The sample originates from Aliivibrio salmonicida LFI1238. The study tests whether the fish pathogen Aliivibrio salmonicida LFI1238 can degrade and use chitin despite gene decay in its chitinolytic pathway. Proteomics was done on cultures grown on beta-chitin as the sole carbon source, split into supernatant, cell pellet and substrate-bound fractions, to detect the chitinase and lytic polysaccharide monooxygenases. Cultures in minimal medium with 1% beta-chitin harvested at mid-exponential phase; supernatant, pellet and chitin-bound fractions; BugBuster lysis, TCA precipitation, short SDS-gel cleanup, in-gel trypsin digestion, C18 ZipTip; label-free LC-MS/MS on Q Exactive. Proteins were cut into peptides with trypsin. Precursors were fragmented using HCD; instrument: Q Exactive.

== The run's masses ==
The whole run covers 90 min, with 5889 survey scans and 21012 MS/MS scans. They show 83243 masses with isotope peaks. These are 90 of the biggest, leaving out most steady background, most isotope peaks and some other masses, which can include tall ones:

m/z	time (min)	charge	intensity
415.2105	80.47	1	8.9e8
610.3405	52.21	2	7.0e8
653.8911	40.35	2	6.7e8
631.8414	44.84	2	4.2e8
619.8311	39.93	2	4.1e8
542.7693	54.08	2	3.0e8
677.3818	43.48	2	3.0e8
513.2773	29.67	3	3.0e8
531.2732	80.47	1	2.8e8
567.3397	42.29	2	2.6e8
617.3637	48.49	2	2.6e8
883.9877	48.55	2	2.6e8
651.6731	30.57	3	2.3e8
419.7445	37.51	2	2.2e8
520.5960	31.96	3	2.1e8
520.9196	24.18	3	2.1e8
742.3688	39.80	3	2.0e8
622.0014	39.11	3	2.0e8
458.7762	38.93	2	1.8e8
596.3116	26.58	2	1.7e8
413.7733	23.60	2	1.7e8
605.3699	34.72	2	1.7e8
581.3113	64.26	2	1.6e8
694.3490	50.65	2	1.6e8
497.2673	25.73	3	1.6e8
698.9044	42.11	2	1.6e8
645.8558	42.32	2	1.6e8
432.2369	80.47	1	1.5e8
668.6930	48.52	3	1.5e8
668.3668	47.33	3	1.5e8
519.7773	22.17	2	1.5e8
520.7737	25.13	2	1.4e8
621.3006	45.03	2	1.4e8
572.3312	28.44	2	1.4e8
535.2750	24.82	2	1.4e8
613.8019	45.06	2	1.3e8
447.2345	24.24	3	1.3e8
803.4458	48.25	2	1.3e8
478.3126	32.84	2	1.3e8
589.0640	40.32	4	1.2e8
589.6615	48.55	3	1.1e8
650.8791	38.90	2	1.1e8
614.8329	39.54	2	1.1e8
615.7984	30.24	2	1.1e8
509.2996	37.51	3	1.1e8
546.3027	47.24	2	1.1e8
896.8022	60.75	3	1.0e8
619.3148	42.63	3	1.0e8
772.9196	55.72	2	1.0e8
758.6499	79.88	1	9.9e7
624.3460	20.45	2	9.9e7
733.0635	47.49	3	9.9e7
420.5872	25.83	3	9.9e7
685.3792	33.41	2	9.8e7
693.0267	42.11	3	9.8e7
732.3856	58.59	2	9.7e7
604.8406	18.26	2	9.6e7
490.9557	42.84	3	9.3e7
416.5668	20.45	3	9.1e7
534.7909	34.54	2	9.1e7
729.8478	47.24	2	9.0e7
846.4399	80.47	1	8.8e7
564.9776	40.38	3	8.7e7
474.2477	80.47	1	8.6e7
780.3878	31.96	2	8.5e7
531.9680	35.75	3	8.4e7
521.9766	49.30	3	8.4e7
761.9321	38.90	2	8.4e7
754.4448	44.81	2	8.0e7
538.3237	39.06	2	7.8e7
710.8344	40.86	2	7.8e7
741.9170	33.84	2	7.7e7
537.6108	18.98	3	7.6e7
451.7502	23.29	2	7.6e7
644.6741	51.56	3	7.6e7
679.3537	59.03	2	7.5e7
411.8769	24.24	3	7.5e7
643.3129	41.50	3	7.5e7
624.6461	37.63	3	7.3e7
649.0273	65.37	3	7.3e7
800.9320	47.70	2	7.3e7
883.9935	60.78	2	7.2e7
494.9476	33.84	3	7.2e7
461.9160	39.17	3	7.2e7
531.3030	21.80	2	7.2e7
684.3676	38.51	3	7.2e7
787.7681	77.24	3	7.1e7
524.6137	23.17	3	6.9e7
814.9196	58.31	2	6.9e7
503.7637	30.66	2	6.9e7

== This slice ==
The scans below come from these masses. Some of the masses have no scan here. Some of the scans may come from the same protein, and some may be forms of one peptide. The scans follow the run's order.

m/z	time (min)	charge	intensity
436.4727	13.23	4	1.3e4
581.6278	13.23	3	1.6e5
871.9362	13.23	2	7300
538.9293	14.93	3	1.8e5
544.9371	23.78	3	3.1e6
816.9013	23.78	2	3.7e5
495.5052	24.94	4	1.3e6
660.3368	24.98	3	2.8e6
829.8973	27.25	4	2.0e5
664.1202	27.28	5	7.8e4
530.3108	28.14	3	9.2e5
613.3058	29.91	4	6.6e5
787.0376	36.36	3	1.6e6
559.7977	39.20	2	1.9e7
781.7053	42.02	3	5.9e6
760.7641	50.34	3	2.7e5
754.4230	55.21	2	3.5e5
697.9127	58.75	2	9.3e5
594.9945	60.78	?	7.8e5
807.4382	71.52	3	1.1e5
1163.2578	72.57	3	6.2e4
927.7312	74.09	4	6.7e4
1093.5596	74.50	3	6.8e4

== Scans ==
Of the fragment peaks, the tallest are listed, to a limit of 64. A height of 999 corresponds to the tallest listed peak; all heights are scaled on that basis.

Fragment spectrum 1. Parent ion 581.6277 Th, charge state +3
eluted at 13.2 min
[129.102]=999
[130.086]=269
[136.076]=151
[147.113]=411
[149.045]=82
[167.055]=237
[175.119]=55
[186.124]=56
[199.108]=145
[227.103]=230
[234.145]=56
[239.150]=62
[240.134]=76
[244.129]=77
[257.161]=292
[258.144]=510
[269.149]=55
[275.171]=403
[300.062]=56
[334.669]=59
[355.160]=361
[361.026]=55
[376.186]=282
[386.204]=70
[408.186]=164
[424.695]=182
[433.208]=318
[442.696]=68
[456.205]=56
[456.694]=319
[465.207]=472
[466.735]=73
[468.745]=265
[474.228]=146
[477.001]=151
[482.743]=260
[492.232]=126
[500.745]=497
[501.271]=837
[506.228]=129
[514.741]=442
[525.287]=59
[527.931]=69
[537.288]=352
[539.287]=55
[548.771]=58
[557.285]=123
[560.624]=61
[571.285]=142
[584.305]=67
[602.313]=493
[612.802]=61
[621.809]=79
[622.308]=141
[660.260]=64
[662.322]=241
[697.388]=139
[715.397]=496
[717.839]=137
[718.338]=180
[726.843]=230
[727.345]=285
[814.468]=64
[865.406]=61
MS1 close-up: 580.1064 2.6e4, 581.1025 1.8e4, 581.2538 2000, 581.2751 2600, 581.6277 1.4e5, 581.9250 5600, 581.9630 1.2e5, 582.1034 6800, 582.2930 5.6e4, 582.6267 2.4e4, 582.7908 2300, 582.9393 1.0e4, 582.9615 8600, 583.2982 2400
Call: KRHDMM(+15.99)NVLTPEQK - 0.90 or KRHDM(+15.99)MNVLTPEQK - 0.05
Ion assignments for the leading candidate: y1 147.113 | y2 275.171 | y4 501.271 | y5 602.313 | y6 715.397 | y7 814.468 | b4 537.288 | b4²⁺ 269.149 | b5²⁺ 334.669 | b6²⁺ 408.186 | b7²⁺ 465.207 | b8²⁺ 514.741 | b9²⁺ 571.285 | b10²⁺ 621.809 | y1-H2O 129.102 | y1-NH3 130.086 | y2-H2O 257.161 | y2-NH3 258.144 | y3-H2O 386.204 | y5-H2O 584.305 | y6-H2O 697.388 | b7-CH4SO 865.406 | b7-H2O²⁺ 456.205 | b7-NH3²⁺ 456.694 | b8-NH3²⁺ 506.228 | b10-H2O²⁺ 612.802 | internal TP 199.108 | internal PE 227.103 | internal PEQ 355.160

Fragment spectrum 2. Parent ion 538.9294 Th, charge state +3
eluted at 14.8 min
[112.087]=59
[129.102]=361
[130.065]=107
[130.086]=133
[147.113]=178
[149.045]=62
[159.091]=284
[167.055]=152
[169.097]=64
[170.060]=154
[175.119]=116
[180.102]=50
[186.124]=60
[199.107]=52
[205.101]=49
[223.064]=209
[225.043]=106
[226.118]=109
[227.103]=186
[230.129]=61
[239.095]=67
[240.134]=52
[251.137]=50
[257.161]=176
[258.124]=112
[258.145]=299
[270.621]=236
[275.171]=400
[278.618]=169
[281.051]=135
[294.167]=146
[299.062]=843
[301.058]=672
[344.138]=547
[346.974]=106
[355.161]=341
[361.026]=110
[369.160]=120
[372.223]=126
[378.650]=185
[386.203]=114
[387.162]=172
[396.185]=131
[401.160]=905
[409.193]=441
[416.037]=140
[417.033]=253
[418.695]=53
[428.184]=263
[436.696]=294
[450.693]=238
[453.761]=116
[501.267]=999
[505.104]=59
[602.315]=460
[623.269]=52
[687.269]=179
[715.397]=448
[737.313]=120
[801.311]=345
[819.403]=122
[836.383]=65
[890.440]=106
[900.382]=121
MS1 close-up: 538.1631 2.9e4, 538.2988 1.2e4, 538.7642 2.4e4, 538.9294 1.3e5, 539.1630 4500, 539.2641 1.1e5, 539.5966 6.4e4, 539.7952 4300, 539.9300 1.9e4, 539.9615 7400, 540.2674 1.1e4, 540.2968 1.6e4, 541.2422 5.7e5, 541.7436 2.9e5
Against scan 1, this peptide measures about 128.09 Da lighter. The peaks in common include scan 1's y1, y2, y4, y5 and y6. Shifted by that mass, divided by the ion's charge: that scan's b4 to 409.193 (b3 here), b4²⁺ to 205.101 (b3²⁺ here), b5²⁺ to 270.621 (b4²⁺ here), b6²⁺ to 344.138 (b5²⁺ here), b7²⁺ to 401.160 (b6²⁺ here).
Call: RHDMM(+15.99)NVLTPEQK - 0.50 or RHDM(+15.99)MNVLTPEQK - 0.50
Ion assignments for the leading candidate: y1 147.113 | y2 275.171 | y4 501.267 | y4²⁺ 251.137 | y5 602.315 | y6 715.397 | b2 294.167 | b3 409.193 | b3²⁺ 205.101 | b4²⁺ 270.621 | b5 687.269 | b5²⁺ 344.138 | b6 801.311 | b6²⁺ 401.160 | b7 900.382 | b7²⁺ 450.693 | y1-H2O 129.102 | y1-NH3 130.086 | y2-H2O 257.161 | y2-NH3 258.145 | y3-H2O 386.203 | b5-CH4SO 623.269 | b6-CH4SO 737.313 | b7-CH4SO 836.383 | internal TP 199.107 | internal PE 227.103 | internal PEQ 355.161 | immonium R-NH3 112.087

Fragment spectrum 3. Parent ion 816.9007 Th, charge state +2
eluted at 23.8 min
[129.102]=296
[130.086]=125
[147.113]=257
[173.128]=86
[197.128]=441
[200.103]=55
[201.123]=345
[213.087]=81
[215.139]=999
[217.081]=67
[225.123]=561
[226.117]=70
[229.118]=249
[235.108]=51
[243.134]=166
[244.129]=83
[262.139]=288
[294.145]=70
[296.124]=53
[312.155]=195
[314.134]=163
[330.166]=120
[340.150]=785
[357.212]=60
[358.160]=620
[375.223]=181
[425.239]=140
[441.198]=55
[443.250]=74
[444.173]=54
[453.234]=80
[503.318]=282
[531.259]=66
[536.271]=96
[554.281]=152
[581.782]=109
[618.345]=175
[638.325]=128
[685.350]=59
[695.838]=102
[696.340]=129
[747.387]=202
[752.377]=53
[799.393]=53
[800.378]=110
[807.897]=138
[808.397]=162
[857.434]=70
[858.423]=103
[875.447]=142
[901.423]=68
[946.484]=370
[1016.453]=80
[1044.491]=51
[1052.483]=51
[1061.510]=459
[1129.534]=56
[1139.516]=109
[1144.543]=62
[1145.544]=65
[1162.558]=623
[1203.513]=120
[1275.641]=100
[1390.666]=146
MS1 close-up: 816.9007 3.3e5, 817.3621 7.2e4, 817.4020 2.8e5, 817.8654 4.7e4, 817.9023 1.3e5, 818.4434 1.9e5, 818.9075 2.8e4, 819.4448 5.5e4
Call: ELDLTDAQEDKLDK - 0.99
Ion assignments: y1 147.113 | y2 262.139 | y3 375.223 | y4 503.318 | y5 618.345 | y6 747.387 | y7 875.447 | y8 946.484 | y9 1061.510 | y9²⁺ 531.259 | y10 1162.558 | y10²⁺ 581.782 | y11 1275.641 | y11²⁺ 638.325 | y12 1390.666 | y12²⁺ 695.838 | y13²⁺ 752.377 | b2 243.134 | b3 358.160 | y1-H2O 129.102 | y1-NH3 130.086 | y2-H2O 244.129 | y3-H2O 357.212 | y7-H2O 857.434 | y7-NH3 858.423 | y9-NH3 1044.491 | y10-H2O 1144.543 | b2-H2O 225.123 | b3-H2O 340.150 | b4-H2O 453.234 | b5-H2O 554.281 | a2 215.139 | a3 330.166 | parent-H2O²⁺ 807.897 | internal AQ 200.103 | internal LD-CO 201.123 | internal TD 217.081 | internal LD 229.118 | internal LDLT 443.250 | internal DAQE 444.173 | y12²⁺ M+1 696.340 | parent-H2O²⁺ M+1 808.397 | y10-H2O M+1 1145.544

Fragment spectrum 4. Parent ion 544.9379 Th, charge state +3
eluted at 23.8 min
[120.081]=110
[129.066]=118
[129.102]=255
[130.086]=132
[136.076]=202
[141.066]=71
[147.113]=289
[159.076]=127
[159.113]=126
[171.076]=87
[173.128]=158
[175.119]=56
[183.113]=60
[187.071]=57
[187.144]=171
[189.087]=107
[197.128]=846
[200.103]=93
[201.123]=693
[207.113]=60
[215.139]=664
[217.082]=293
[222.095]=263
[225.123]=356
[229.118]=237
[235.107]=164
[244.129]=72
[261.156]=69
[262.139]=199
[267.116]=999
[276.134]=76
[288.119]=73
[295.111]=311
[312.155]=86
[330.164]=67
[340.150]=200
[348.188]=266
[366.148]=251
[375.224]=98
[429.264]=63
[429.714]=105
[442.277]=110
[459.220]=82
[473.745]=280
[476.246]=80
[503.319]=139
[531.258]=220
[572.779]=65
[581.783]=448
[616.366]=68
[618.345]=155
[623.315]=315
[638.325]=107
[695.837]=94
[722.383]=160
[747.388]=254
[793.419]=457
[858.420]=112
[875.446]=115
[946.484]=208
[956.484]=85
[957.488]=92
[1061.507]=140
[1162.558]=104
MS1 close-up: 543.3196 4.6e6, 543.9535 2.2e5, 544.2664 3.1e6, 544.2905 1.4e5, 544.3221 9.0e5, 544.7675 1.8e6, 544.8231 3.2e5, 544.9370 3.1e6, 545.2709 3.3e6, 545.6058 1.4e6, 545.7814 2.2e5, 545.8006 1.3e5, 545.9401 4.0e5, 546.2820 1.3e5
Same neutral mass as scan 3, at another charge and at about the same time. The peaks in common include that scan's y7, y8, y9, y9²⁺, y10, y10²⁺, y11²⁺ and y12²⁺.
Call: ELDLTDAQEDKLDK - 0.99
Ion assignments: y1 147.113 | y2 262.139 | y3 375.224 | y4 503.319 | y5 618.345 | y6 747.388 | y7 875.446 | y8 946.484 | y8²⁺ 473.745 | y9 1061.507 | y9²⁺ 531.258 | y10 1162.558 | y10²⁺ 581.783 | y11²⁺ 638.325 | y12²⁺ 695.837 | y1-H2O 129.102 | y1-NH3 130.086 | y2-H2O 244.129 | y7-NH3 858.420 | y7-NH3²⁺ 429.714 | y10-H2O²⁺ 572.779 | b2-H2O 225.123 | b3-H2O 340.150 | a2 215.139 | a3 330.164 | internal TDA 288.119

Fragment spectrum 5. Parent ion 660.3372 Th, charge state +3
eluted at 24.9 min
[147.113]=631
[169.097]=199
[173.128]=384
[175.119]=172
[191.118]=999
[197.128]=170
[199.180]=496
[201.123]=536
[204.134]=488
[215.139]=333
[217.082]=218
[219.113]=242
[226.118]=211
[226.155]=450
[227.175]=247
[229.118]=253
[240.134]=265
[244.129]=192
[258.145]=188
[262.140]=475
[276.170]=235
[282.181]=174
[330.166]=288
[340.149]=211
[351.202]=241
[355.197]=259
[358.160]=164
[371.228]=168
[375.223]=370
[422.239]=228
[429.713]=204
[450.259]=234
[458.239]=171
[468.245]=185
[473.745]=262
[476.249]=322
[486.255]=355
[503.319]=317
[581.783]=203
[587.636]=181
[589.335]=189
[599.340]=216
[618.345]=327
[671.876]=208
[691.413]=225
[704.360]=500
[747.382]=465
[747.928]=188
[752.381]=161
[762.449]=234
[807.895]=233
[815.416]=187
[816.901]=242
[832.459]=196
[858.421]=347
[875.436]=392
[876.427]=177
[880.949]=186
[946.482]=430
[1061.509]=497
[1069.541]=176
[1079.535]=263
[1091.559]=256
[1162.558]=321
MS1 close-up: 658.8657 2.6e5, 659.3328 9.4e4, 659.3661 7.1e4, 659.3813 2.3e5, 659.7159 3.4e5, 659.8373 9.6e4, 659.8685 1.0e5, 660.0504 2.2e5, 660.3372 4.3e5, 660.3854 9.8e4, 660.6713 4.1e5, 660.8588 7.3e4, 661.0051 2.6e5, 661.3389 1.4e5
Compared with scan 4, the neutral mass is about 346.20 Da heavier. The peaks in common include scan 4's y4, y5, y6, y8, y8²⁺, y9, y10 and y10²⁺.
Call: AFKELDLTDAQEDKLDK - 0.99
Ion assignments: y1 147.113 | y2 262.140 | y3 375.223 | y4 503.319 | y5 618.345 | y6 747.382 | y8 946.482 | y8²⁺ 473.745 | y9 1061.509 | y10 1162.558 | y10²⁺ 581.783 | y13²⁺ 752.381 | y14²⁺ 816.901 | y15²⁺ 880.949 | y15³⁺ 587.636 | b2 219.113 | b4 476.249 | b5 589.335 | b6 704.360 | y2-H2O 244.129 | y7-NH3 858.421 | y7-NH3²⁺ 429.713 | y14-H2O²⁺ 807.895 | b4-H2O 458.239 | a2 191.118 | internal LT-H2O 197.128 | internal LD-CO 201.123 | internal LT 215.139 | internal TD 217.082 | internal LD 229.118 | internal KE-H2O 240.134 | internal KE 258.145 | internal FK 276.170 | internal DLT 330.166 | internal ELD-H2O 340.149 | internal ELD 358.160 | internal KEL 371.228 | internal KELD 486.255

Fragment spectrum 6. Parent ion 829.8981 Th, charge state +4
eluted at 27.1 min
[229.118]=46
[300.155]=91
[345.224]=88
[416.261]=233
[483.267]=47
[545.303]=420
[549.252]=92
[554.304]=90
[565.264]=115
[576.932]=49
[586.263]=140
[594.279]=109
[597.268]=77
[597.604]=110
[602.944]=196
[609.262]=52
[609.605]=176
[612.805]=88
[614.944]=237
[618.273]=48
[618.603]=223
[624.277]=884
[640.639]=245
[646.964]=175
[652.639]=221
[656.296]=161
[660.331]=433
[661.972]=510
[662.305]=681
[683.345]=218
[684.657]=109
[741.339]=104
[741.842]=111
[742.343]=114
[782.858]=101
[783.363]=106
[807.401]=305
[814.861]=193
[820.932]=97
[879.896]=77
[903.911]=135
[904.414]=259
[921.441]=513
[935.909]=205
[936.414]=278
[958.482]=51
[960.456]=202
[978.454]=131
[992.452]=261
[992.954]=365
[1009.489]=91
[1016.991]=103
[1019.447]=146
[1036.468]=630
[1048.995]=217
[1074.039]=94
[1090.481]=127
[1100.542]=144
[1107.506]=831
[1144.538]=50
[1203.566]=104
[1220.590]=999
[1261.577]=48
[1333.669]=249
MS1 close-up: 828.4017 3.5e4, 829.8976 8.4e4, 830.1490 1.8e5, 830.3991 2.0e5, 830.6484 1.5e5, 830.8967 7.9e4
Call: RQPTAEM(+15.99)KADHEAM(+15.99)QNLILADNFDEAAVR - 0.99
Ion assignments: y3 345.224 | y4 416.261 | y5 545.303 | y6 660.331 | y7 807.401 | y8 921.441 | y9 1036.468 | y10 1107.506 | y11 1220.590 | y12 1333.669 | b4 483.267 | b5 554.304 | b6 683.345 | b8 958.482 | b10 1144.538 | b13²⁺ 741.339 | b14²⁺ 814.861 | b15³⁺ 586.263 | b16²⁺ 935.909 | b16³⁺ 624.277 | b17²⁺ 992.452 | b17³⁺ 661.972 | b18²⁺ 1048.995 | y8-NH3 904.414 | y9-NH3 1019.447 | y10-NH3 1090.481 | y11-NH3 1203.566 | y18-H2O²⁺ 1009.489 | internal LAD 300.155 | b17³⁺ M+1 662.305 | b13²⁺ M+1 741.842 | b13²⁺ M+2 742.343 | b16²⁺ M+1 936.414 | b17²⁺ M+1 992.954

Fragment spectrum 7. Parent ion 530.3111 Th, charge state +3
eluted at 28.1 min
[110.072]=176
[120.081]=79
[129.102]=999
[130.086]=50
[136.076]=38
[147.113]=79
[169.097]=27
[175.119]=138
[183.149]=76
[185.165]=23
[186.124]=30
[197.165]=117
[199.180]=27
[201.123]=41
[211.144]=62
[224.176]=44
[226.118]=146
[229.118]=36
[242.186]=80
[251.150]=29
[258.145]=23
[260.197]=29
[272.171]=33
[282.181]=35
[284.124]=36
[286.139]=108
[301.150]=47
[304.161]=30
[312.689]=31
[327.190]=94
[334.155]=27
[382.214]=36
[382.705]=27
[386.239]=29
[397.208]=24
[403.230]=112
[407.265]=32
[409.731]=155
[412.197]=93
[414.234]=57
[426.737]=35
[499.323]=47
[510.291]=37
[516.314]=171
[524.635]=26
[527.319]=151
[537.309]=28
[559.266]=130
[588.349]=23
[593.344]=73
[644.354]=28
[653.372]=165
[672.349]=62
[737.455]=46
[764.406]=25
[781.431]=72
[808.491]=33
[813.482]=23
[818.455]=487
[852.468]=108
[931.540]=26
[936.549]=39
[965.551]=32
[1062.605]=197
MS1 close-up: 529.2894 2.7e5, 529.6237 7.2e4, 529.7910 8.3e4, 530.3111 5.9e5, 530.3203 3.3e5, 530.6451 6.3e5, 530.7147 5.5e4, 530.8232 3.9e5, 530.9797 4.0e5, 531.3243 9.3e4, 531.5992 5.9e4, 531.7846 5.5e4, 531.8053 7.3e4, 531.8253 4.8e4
Call: KGDIIPLAQHLVER - 0.99
Ion assignments: y1 175.119 | y2 304.161 | y3 403.230 | y4 516.314 | y5 653.372 | y5²⁺ 327.190 | y6 781.431 | y7 852.468 | y7²⁺ 426.737 | y8 965.551 | y9 1062.605 | y10²⁺ 588.349 | b2 186.124 | b3 301.150 | b4 414.234 | b5 527.319 | b6²⁺ 312.689 | b7 737.455 | b8 808.491 | b9 936.549 | b10²⁺ 537.309 | y6-NH3 764.406 | y6-H2O²⁺ 382.214 | y6-NH3²⁺ 382.705 | b2-NH3 169.097 | b3-NH3 284.124 | b4-NH3 397.208 | b5-NH3 510.291 | a4 386.239 | a5 499.323 | parent-NH3³⁺ 524.635 | internal PLA 282.181 | internal GDI 286.139 | immonium H 110.072

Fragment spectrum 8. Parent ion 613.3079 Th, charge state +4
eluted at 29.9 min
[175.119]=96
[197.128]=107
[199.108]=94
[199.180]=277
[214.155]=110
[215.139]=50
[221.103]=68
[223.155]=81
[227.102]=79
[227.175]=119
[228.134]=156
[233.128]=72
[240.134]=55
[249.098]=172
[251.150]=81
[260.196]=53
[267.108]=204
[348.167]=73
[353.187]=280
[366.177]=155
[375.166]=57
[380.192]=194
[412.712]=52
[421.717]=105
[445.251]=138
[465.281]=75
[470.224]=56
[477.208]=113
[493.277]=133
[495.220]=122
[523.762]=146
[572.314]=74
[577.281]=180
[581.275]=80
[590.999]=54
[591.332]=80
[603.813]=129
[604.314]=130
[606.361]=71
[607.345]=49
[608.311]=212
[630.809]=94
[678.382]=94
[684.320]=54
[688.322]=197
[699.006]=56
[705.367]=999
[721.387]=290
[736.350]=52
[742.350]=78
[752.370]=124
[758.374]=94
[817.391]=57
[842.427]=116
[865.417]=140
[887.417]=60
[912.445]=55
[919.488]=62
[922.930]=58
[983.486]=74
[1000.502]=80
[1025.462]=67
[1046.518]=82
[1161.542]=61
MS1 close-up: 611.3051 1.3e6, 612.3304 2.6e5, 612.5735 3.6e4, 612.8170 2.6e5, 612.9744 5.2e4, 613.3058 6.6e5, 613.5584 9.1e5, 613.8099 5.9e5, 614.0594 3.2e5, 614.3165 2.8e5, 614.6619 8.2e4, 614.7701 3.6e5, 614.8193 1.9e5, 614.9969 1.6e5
Call: ILEHIDPEKDVDGFHPYNVGR - 0.99
Ion assignments: y1 175.119 | y4 445.251 | y5 608.311 | y6 705.367 | y6²⁺ 353.187 | y7 842.427 | y7²⁺ 421.717 | y9 1046.518 | y9²⁺ 523.762 | y10 1161.542 | y10²⁺ 581.275 | y11²⁺ 630.809 | y12²⁺ 688.322 | y13²⁺ 752.370 | y15²⁺ 865.417 | y15³⁺ 577.281 | y16²⁺ 922.930 | y18³⁺ 699.006 | b2 227.175 | b4 493.277 | b5 606.361 | b6 721.387 | a2 199.180 | a4 465.281 | internal PE-CO 199.108 | internal HI-CO 223.155 | internal PE 227.102 | internal EH-H2O 249.098 | internal HI 251.150 | internal EH 267.108 | internal HID 366.177 | internal PYN 375.166 | internal LEH 380.192 | internal DPEK 470.224 | internal EHID 495.220 | internal PEKDVD 684.320

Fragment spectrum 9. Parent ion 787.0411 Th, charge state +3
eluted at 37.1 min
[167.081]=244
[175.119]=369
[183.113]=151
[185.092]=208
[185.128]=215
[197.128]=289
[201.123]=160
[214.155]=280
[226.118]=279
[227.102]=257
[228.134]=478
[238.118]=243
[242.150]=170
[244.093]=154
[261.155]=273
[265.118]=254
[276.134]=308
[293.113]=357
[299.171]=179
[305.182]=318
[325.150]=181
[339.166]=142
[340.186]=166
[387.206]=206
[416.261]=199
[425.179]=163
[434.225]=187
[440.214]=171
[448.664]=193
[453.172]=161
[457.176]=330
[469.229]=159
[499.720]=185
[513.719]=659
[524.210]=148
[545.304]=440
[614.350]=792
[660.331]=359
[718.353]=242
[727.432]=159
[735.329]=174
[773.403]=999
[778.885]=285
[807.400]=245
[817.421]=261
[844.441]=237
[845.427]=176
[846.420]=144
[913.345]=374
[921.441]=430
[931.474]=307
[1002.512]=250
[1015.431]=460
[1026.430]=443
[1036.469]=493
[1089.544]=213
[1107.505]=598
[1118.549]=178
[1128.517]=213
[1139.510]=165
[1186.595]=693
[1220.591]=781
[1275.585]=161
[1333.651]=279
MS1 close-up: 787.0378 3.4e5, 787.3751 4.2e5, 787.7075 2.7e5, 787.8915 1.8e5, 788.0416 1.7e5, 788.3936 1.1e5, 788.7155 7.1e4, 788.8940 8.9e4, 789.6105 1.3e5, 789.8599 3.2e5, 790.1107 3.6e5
Against scan 6, this peptide measures about 957.46 Da lighter. Shared peaks include that scan's y4, y5, y6, y7, y8, y9, y10 and y11. Shifted by that mass, divided by the ion's charge: that scan's b16²⁺ to 457.176 (b8²⁺ here), b17²⁺ to 513.719 (b9²⁺ here).
Call: ADHEAM(+15.99)QNLILADNFDEAAVR - 0.99
Ion assignments: y1 175.119 | y4 416.261 | y5 545.304 | y6 660.331 | y7 807.400 | y8 921.441 | y9 1036.469 | y10 1107.505 | y11 1220.591 | b4 453.172 | b5 524.210 | b8 913.345 | b8²⁺ 457.176 | b9 1026.430 | b9²⁺ 513.719 | b10 1139.510 | b8-NH3²⁺ 448.664 | a4 425.179 | internal AAV 242.150

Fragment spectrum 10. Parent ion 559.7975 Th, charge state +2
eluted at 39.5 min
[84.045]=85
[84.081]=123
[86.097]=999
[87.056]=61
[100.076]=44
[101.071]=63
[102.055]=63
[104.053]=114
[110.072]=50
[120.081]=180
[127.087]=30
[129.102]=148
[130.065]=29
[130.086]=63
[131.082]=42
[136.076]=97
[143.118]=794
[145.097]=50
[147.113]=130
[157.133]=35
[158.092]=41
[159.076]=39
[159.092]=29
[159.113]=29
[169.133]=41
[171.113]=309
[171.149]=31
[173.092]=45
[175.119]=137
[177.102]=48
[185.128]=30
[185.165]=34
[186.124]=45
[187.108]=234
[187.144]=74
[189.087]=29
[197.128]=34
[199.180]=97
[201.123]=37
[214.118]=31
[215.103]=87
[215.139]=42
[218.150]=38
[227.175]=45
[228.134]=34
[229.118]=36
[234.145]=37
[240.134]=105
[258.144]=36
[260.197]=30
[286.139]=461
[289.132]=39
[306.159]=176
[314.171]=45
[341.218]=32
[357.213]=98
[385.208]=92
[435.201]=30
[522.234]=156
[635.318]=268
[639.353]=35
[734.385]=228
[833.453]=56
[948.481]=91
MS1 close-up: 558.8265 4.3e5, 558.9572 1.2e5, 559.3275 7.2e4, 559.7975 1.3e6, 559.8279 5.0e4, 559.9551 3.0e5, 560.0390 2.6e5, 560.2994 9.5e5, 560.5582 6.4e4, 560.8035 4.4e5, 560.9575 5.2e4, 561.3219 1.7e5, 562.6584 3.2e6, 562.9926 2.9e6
Call: GIDVVLSEMR - 0.99
Ion assignments: y1 175.119 | y2 306.159 | y3 435.201 | y4 522.234 | y5 635.318 | y6 734.385 | y7 833.453 | y8 948.481 | b2 171.113 | b3 286.139 | b4 385.208 | y1-NH3 158.092 | y2-NH3 289.132 | a2 143.118 | a3 258.144 | a4 357.213 | internal DV-CO 187.108 | internal LS 201.123 | internal DV 215.103 | internal ID 229.118 | internal DVV 314.171 | immonium E-H2O 84.045 | immonium L/I 86.097 | immonium E 102.055 | immonium M 104.053

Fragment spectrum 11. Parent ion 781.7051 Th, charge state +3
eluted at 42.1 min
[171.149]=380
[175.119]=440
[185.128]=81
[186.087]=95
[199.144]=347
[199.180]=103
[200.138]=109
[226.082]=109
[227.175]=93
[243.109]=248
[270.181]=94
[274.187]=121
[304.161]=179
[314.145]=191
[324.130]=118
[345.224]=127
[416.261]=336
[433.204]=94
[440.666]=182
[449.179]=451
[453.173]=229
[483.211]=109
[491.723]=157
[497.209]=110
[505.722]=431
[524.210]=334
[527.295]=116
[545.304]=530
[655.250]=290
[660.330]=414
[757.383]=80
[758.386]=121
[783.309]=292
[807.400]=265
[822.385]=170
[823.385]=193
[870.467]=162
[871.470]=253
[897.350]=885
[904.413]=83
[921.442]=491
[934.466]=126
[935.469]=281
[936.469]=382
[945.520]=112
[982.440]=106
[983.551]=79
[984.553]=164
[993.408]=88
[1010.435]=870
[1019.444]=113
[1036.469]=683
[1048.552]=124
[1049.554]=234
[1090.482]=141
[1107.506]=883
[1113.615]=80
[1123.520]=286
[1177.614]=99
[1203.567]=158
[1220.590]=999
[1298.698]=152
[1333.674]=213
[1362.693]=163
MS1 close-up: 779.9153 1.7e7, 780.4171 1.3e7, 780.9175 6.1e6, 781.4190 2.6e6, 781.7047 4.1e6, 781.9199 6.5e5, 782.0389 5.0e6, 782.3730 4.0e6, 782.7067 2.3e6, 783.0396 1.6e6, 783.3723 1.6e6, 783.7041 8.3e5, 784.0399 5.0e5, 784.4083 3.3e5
Compared with scan 9, the neutral mass is about 16.01 Da lighter. Shared peaks include that scan's y4, y5, y6, y7, y8, y9, y10 and y11. Moved by the same mass, divided by the ion's charge: that scan's b8 to 897.350, b8²⁺ to 449.179, b9 to 1010.435, b9²⁺ to 505.722, b10 to 1123.520.
Call: ADHEAMQNLILADNFDEAAVR - 0.99
Ion assignments: y1 175.119 | y2 274.187 | y3 345.224 | y4 416.261 | y5 545.304 | y6 660.330 | y7 807.400 | y8 921.442 | y9 1036.469 | y10 1107.506 | y11 1220.590 | y12 1333.674 | b3 324.130 | b4 453.173 | b5 524.210 | b6 655.250 | b7 783.309 | b8 897.350 | b8²⁺ 449.179 | b9 1010.435 | b9²⁺ 505.722 | b10 1123.520 | y5-H2O 527.295 | y8-NH3 904.413 | y9-NH3 1019.444 | y10-NH3 1090.482 | y11-NH3 1203.567 | b8-NH3²⁺ 440.666 | b9-NH3 993.408 | b9-NH3²⁺ 497.209 | a9 982.440 | internal LA 185.128 | internal LI-CO 199.180 | internal LI 227.175 | internal QN 243.109

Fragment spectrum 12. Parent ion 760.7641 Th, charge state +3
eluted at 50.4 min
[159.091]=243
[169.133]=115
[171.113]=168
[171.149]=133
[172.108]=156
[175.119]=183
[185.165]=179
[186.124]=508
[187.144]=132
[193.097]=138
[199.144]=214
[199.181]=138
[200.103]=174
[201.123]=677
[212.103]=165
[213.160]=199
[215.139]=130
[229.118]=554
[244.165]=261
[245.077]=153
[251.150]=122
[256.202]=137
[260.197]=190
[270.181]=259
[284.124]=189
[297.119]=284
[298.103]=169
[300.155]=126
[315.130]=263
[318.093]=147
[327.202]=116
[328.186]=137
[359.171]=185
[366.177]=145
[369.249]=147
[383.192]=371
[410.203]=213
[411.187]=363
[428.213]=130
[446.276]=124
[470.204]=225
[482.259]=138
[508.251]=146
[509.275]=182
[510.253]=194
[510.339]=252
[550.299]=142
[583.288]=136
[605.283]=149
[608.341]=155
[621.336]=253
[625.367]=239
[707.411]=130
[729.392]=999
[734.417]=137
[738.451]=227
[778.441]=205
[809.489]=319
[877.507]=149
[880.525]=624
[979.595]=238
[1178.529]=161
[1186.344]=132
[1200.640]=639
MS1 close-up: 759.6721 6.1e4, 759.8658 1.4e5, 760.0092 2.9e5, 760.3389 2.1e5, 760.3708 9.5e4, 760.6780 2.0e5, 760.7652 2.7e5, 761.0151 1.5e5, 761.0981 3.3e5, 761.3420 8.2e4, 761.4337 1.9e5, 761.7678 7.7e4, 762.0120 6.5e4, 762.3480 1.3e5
Call: QADLVVVAVGKPNFIPGEWIK - 0.90
Ion assignments: y2 260.197 | y3 446.276 | y6 729.392 | y10 1200.640 | y14²⁺ 778.441 | y16²⁺ 877.507 | b2 200.103 | b3 315.130 | b4 428.213 | b3-H2O 297.119 | b3-NH3 298.103 | b4-H2O 410.203 | b4-NH3 411.187 | b5-H2O 509.275 | b5-NH3 510.253 | b6-H2O 608.341 | b7-H2O 707.411 | a2 172.108 | internal VVA 270.181 | internal PGE 284.124 | internal ADL 300.155 | internal VAVG 327.202 | internal DLV 328.186 | internal PNF 359.171 | internal VVVA 369.249 | internal PGEW 470.204 | internal PGEWI 583.288 | immonium W 159.091
Likely co-fragmented peptide: GTC(+57.02)M(+15.99)NC(+57.02)SDDELVAAIDHLIK (3+), giving y4 510.339 | y5 625.367 | y6 738.451 | y7 809.489 | y8 880.525 | y9 979.595 | b10 1186.344

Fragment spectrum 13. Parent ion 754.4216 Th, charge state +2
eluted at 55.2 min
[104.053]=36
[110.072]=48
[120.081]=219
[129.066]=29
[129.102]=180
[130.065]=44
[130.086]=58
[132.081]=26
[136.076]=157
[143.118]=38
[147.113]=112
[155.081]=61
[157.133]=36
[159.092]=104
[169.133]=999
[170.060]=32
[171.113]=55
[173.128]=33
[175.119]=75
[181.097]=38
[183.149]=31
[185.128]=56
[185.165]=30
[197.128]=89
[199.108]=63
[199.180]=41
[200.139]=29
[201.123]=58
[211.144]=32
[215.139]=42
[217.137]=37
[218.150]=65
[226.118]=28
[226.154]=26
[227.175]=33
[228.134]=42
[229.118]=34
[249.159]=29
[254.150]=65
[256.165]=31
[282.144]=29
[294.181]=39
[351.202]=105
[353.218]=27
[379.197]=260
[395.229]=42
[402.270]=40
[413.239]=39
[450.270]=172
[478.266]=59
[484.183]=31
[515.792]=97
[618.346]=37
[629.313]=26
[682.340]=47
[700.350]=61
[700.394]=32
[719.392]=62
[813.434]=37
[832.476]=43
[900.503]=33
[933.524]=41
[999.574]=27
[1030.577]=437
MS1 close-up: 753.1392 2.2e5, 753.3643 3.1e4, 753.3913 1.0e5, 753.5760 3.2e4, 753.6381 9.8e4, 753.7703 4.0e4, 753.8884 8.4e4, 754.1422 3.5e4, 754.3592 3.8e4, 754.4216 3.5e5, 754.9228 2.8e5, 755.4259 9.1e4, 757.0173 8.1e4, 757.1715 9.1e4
Call: (-17.03)-QGLPVPTLTSEAIAK - 0.99
Ion assignments: y1 147.113 | y2 218.150 | y4 402.270 | y6 618.346 | y7 719.392 | y8 832.476 | y9 933.524 | y10 1030.577 | y10²⁺ 515.792 | b3 282.144 | b4 379.197 | b5 478.266 | y1-H2O 129.102 | y1-NH3 130.086 | y2-H2O 200.139 | y2-NH3 201.123 | a3 254.150 | a4 351.202 | a5 450.270 | internal AIA 256.165 | internal PVP 294.181 | internal PVPT 395.229 | internal PTLT 413.239 | internal PTLTSE 629.313

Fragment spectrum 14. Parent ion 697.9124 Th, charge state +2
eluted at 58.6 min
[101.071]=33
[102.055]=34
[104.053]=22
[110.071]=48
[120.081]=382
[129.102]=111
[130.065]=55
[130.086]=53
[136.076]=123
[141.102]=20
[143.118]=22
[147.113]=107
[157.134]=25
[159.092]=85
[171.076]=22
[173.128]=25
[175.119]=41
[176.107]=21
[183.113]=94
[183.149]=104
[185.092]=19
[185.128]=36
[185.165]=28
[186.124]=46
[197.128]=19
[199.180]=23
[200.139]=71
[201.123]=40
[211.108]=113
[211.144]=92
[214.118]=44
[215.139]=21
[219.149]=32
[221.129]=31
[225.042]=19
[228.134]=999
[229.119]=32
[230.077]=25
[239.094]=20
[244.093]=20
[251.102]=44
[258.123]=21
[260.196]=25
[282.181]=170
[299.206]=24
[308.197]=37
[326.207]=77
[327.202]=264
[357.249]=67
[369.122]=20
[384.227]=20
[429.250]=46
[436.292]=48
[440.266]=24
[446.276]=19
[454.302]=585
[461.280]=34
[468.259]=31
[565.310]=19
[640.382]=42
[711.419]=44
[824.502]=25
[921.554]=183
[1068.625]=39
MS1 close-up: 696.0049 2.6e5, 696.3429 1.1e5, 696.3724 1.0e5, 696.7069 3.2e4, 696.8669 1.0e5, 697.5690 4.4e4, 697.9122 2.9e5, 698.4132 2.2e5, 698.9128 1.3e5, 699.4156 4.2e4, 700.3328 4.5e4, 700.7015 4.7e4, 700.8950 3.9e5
Call: LNVFPIAWPPLK - 0.99
Ion assignments: y1 147.113 | y2 260.196 | y3 357.249 | y4 454.302 | y5 640.382 | y6 711.419 | y7 824.502 | y8 921.554 | y8²⁺ 461.280 | y9 1068.625 | b2 228.134 | b3 327.202 | y1-H2O 129.102 | y1-NH3 130.086 | y4-H2O 436.292 | b2-NH3 211.108 | a2 200.139 | a3 299.206 | internal IA-CO 157.134 | internal PI-CO 183.149 | internal IA 185.128 | internal NV-CO 186.124 | internal PI 211.144 | internal NV 214.118 | internal AW 258.123 | internal PIA 282.181 | internal PPL 308.197 | internal FPIA 429.250 | internal PIAW 468.259 | internal PIAWP 565.310 | immonium F 120.081 | immonium W 159.092

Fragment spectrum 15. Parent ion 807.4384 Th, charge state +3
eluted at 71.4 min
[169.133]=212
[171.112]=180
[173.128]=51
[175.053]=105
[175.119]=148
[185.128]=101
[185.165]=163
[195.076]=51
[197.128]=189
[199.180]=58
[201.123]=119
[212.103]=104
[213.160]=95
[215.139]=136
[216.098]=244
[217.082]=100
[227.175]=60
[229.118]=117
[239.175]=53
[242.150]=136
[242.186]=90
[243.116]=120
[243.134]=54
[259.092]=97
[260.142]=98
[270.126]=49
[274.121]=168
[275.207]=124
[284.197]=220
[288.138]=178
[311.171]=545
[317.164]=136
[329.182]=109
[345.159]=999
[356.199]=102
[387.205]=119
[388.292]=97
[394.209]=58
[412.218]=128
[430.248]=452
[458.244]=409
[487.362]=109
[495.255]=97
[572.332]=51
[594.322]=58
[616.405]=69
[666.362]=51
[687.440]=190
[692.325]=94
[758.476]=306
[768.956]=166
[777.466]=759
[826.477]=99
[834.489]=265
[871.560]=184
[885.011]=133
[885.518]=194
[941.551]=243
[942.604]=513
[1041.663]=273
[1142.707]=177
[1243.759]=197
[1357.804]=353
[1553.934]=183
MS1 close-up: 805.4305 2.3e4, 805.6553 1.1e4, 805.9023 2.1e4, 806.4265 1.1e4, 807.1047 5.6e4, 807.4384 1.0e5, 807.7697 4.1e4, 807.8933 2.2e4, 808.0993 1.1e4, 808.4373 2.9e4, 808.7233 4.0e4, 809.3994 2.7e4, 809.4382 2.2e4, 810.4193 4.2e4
Call: unassigned

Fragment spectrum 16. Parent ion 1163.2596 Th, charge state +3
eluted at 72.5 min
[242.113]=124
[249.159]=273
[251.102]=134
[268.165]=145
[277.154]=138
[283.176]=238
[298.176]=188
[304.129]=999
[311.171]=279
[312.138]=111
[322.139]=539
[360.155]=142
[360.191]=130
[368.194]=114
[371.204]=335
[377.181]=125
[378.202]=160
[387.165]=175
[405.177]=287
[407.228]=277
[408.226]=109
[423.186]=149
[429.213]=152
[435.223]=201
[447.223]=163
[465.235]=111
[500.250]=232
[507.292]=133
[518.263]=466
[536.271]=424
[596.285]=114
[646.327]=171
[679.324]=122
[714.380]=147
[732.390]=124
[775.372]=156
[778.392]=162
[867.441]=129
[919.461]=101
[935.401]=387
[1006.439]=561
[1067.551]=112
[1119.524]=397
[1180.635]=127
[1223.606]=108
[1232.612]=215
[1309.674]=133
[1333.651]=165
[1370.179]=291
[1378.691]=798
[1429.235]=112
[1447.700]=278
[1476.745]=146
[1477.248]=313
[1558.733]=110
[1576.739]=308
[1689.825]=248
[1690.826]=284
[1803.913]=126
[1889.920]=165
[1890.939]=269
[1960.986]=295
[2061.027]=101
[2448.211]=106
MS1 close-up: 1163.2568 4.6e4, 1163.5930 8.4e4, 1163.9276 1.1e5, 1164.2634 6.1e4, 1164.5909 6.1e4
Call: ASYITPVPGGVGPMTVASLIENTLLAC(+57.02)EQFHSK - 0.99
Ion assignments: y3 371.204 | y5 646.327 | y6 775.372 | y7 935.401 | y8 1006.439 | y9 1119.524 | y10 1232.612 | y11 1333.651 | y12 1447.700 | y13 1576.739 | y14 1689.825 | y16 1889.920 | y17 1960.986 | y22²⁺ 1223.606 | y26²⁺ 1378.691 | y28²⁺ 1476.745 | b3 322.139 | b4 435.223 | b5 536.271 | b7 732.390 | y13-H2O 1558.733 | y26-NH3²⁺ 1370.179 | b3-H2O 304.129 | b7-H2O 714.380 | a4 407.228 | internal YI-CO 249.159 | internal SY 251.102 | internal YI 277.154 | internal TPV 298.176 | internal VPGG 311.171 | internal YIT-H2O 360.191 | internal PGGVG 368.194 | internal YIT 378.202 | internal EQF-H2O 387.165 | internal EQF 405.177 | internal PVPGG 408.226 | internal PMTV 429.213 | internal SYIT 465.235 | internal PMTVA 500.250 | internal PVPGGV 507.292 | y28²⁺ M+1 1477.248 | y14 M+1 1690.826 | y16 M+1 1890.939

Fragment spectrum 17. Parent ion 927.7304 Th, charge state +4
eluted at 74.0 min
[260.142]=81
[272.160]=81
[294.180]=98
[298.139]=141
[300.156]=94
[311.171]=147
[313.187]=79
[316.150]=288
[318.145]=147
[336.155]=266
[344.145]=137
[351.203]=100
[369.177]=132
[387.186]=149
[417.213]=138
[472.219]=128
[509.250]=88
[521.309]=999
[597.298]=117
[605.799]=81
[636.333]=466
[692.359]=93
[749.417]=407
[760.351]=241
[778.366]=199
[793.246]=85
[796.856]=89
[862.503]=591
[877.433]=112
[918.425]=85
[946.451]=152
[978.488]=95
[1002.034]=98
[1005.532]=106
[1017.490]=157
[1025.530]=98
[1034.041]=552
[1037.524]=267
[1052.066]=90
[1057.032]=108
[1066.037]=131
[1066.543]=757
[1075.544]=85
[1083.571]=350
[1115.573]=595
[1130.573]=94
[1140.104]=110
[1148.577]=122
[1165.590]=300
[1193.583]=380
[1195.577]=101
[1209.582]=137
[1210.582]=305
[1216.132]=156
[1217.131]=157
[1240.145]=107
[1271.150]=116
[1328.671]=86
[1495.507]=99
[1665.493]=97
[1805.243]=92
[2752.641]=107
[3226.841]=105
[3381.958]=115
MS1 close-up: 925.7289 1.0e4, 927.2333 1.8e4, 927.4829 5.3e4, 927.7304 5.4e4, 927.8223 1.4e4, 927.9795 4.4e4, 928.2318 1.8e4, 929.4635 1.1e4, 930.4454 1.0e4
Call: no confident match

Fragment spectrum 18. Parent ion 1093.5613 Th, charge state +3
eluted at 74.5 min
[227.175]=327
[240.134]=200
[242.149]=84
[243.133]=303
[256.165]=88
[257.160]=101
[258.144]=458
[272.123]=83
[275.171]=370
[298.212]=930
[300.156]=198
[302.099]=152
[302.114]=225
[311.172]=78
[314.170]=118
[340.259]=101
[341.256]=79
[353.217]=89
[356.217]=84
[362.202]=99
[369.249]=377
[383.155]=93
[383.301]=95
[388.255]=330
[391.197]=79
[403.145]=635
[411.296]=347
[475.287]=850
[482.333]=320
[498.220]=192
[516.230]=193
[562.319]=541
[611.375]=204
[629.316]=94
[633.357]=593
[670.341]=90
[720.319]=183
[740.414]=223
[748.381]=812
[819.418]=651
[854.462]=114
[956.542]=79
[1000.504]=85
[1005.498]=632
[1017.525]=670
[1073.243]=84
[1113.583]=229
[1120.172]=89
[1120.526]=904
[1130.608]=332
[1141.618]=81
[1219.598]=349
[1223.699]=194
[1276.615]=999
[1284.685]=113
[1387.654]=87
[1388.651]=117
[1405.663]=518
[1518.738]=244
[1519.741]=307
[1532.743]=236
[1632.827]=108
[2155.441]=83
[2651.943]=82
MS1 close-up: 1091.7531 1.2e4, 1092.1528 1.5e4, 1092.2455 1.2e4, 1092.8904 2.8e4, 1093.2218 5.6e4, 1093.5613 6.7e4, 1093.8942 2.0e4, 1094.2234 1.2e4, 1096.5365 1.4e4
Call: ALILAEENYITADDILLEGVDWADASSLQK selected as M+2 - 0.99
Ion assignments: y2 275.171 | y3 388.255 | y4 475.287 | y5 562.319 | y6 633.357 | y7 748.381 | y8 819.418 | y9 1005.498 | y10 1120.526 | y11 1219.598 | y12 1276.615 | y13 1405.663 | y14 1518.738 | b3 298.212 | b4 411.296 | b5 482.333 | b6 611.375 | b7 740.414 | b8 854.462 | b9 1017.525 | b10 1130.608 | b14 1532.743 | y2-H2O 257.160 | y2-NH3 258.144 | y13-H2O 1387.654 | b9-NH3 1000.504 | b10-NH3 1113.583 | b12-H2O 1284.685 | a4 383.301 | internal LI 227.175 | internal LQ 242.149 | internal LE 243.133 | internal GVD 272.123 | internal LEG 300.156 | internal ADD 302.099 | internal DW 302.114 | internal LAE 314.170 | internal LIL 340.259 | internal LLE 356.217 | internal NYI 391.197 | internal TADD 403.145 | y13-H2O M+1 1388.651 | y14 M+1 1519.741

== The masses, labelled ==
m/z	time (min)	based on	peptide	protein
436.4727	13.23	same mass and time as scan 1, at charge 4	KRHDMM(+15.99)NVLTPEQK (site uncertain)	Periplasmic protein CpxP (B6EN62)
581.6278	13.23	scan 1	KRHDMM(+15.99)NVLTPEQK (site uncertain)	Periplasmic protein CpxP (B6EN62)
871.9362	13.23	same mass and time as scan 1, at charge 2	KRHDMM(+15.99)NVLTPEQK (site uncertain)	Periplasmic protein CpxP (B6EN62)
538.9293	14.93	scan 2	RHDMM(+15.99)NVLTPEQK (site uncertain)	Periplasmic protein CpxP (B6EN62)
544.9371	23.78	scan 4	ELDLTDAQEDKLDK	Periplasmic protein CpxP (B6EN62)
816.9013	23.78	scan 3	ELDLTDAQEDKLDK	Periplasmic protein CpxP (B6EN62)
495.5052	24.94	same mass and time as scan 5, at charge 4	AFKELDLTDAQEDKLDK	Periplasmic protein CpxP (B6EN62)
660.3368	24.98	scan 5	AFKELDLTDAQEDKLDK	Periplasmic protein CpxP (B6EN62)
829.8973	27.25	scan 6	RQPTAEM(+15.99)KADHEAM(+15.99)QNLILADNFDEAAVR	Periplasmic protein CpxP (B6EN62)
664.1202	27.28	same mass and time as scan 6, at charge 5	RQPTAEM(+15.99)KADHEAM(+15.99)QNLILADNFDEAAVR	Periplasmic protein CpxP (B6EN62)
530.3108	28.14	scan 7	KGDIIPLAQHLVER	flaM
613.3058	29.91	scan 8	ILEHIDPEKDVDGFHPYNVGR	folD
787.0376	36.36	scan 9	ADHEAM(+15.99)QNLILADNFDEAAVR	Periplasmic protein CpxP (B6EN62)
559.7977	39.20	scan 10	GIDVVLSEMR	rpmB
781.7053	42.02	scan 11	ADHEAMQNLILADNFDEAAVR	Periplasmic protein CpxP (B6EN62)
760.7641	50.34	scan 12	QADLVVVAVGKPNFIPGEWIK	folD
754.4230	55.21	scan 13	(-17.03)-QGLPVPTLTSEAIAK	flaM
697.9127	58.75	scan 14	LNVFPIAWPPLK	flaM
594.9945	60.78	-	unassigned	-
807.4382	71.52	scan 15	unassigned	-
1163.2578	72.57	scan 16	ASYITPVPGGVGPMTVASLIENTLLAC(+57.02)EQFHSK	folD
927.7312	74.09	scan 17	unassigned	-
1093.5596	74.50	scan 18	ALILAEENYITADDILLEGVDWADASSLQK selected as M+2	flaM

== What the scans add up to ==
- Scans 1, 2, 3, 4, 5, 6, 9 and 11: 6 peptides of Periplasmic protein CpxP (VSAL_I2796, B6EN62). These scans cover residues 58-74, 91-119 and 139-152 of its 168 residues.
- Scans 7, 13, 14 and 18: 4 peptides of Sigma-54 dependent response regulator (flaM, B6EJE0). These scans cover residues 290-301, 304-317, 322-336 and 356-385 of its 478 residues.
- Scans 8, 12 and 16: 3 peptides of Bifunctional protein FolD (folD, B6EIM4). These scans cover residues 110-130, 202-222 and 253-285 of its 285 residues.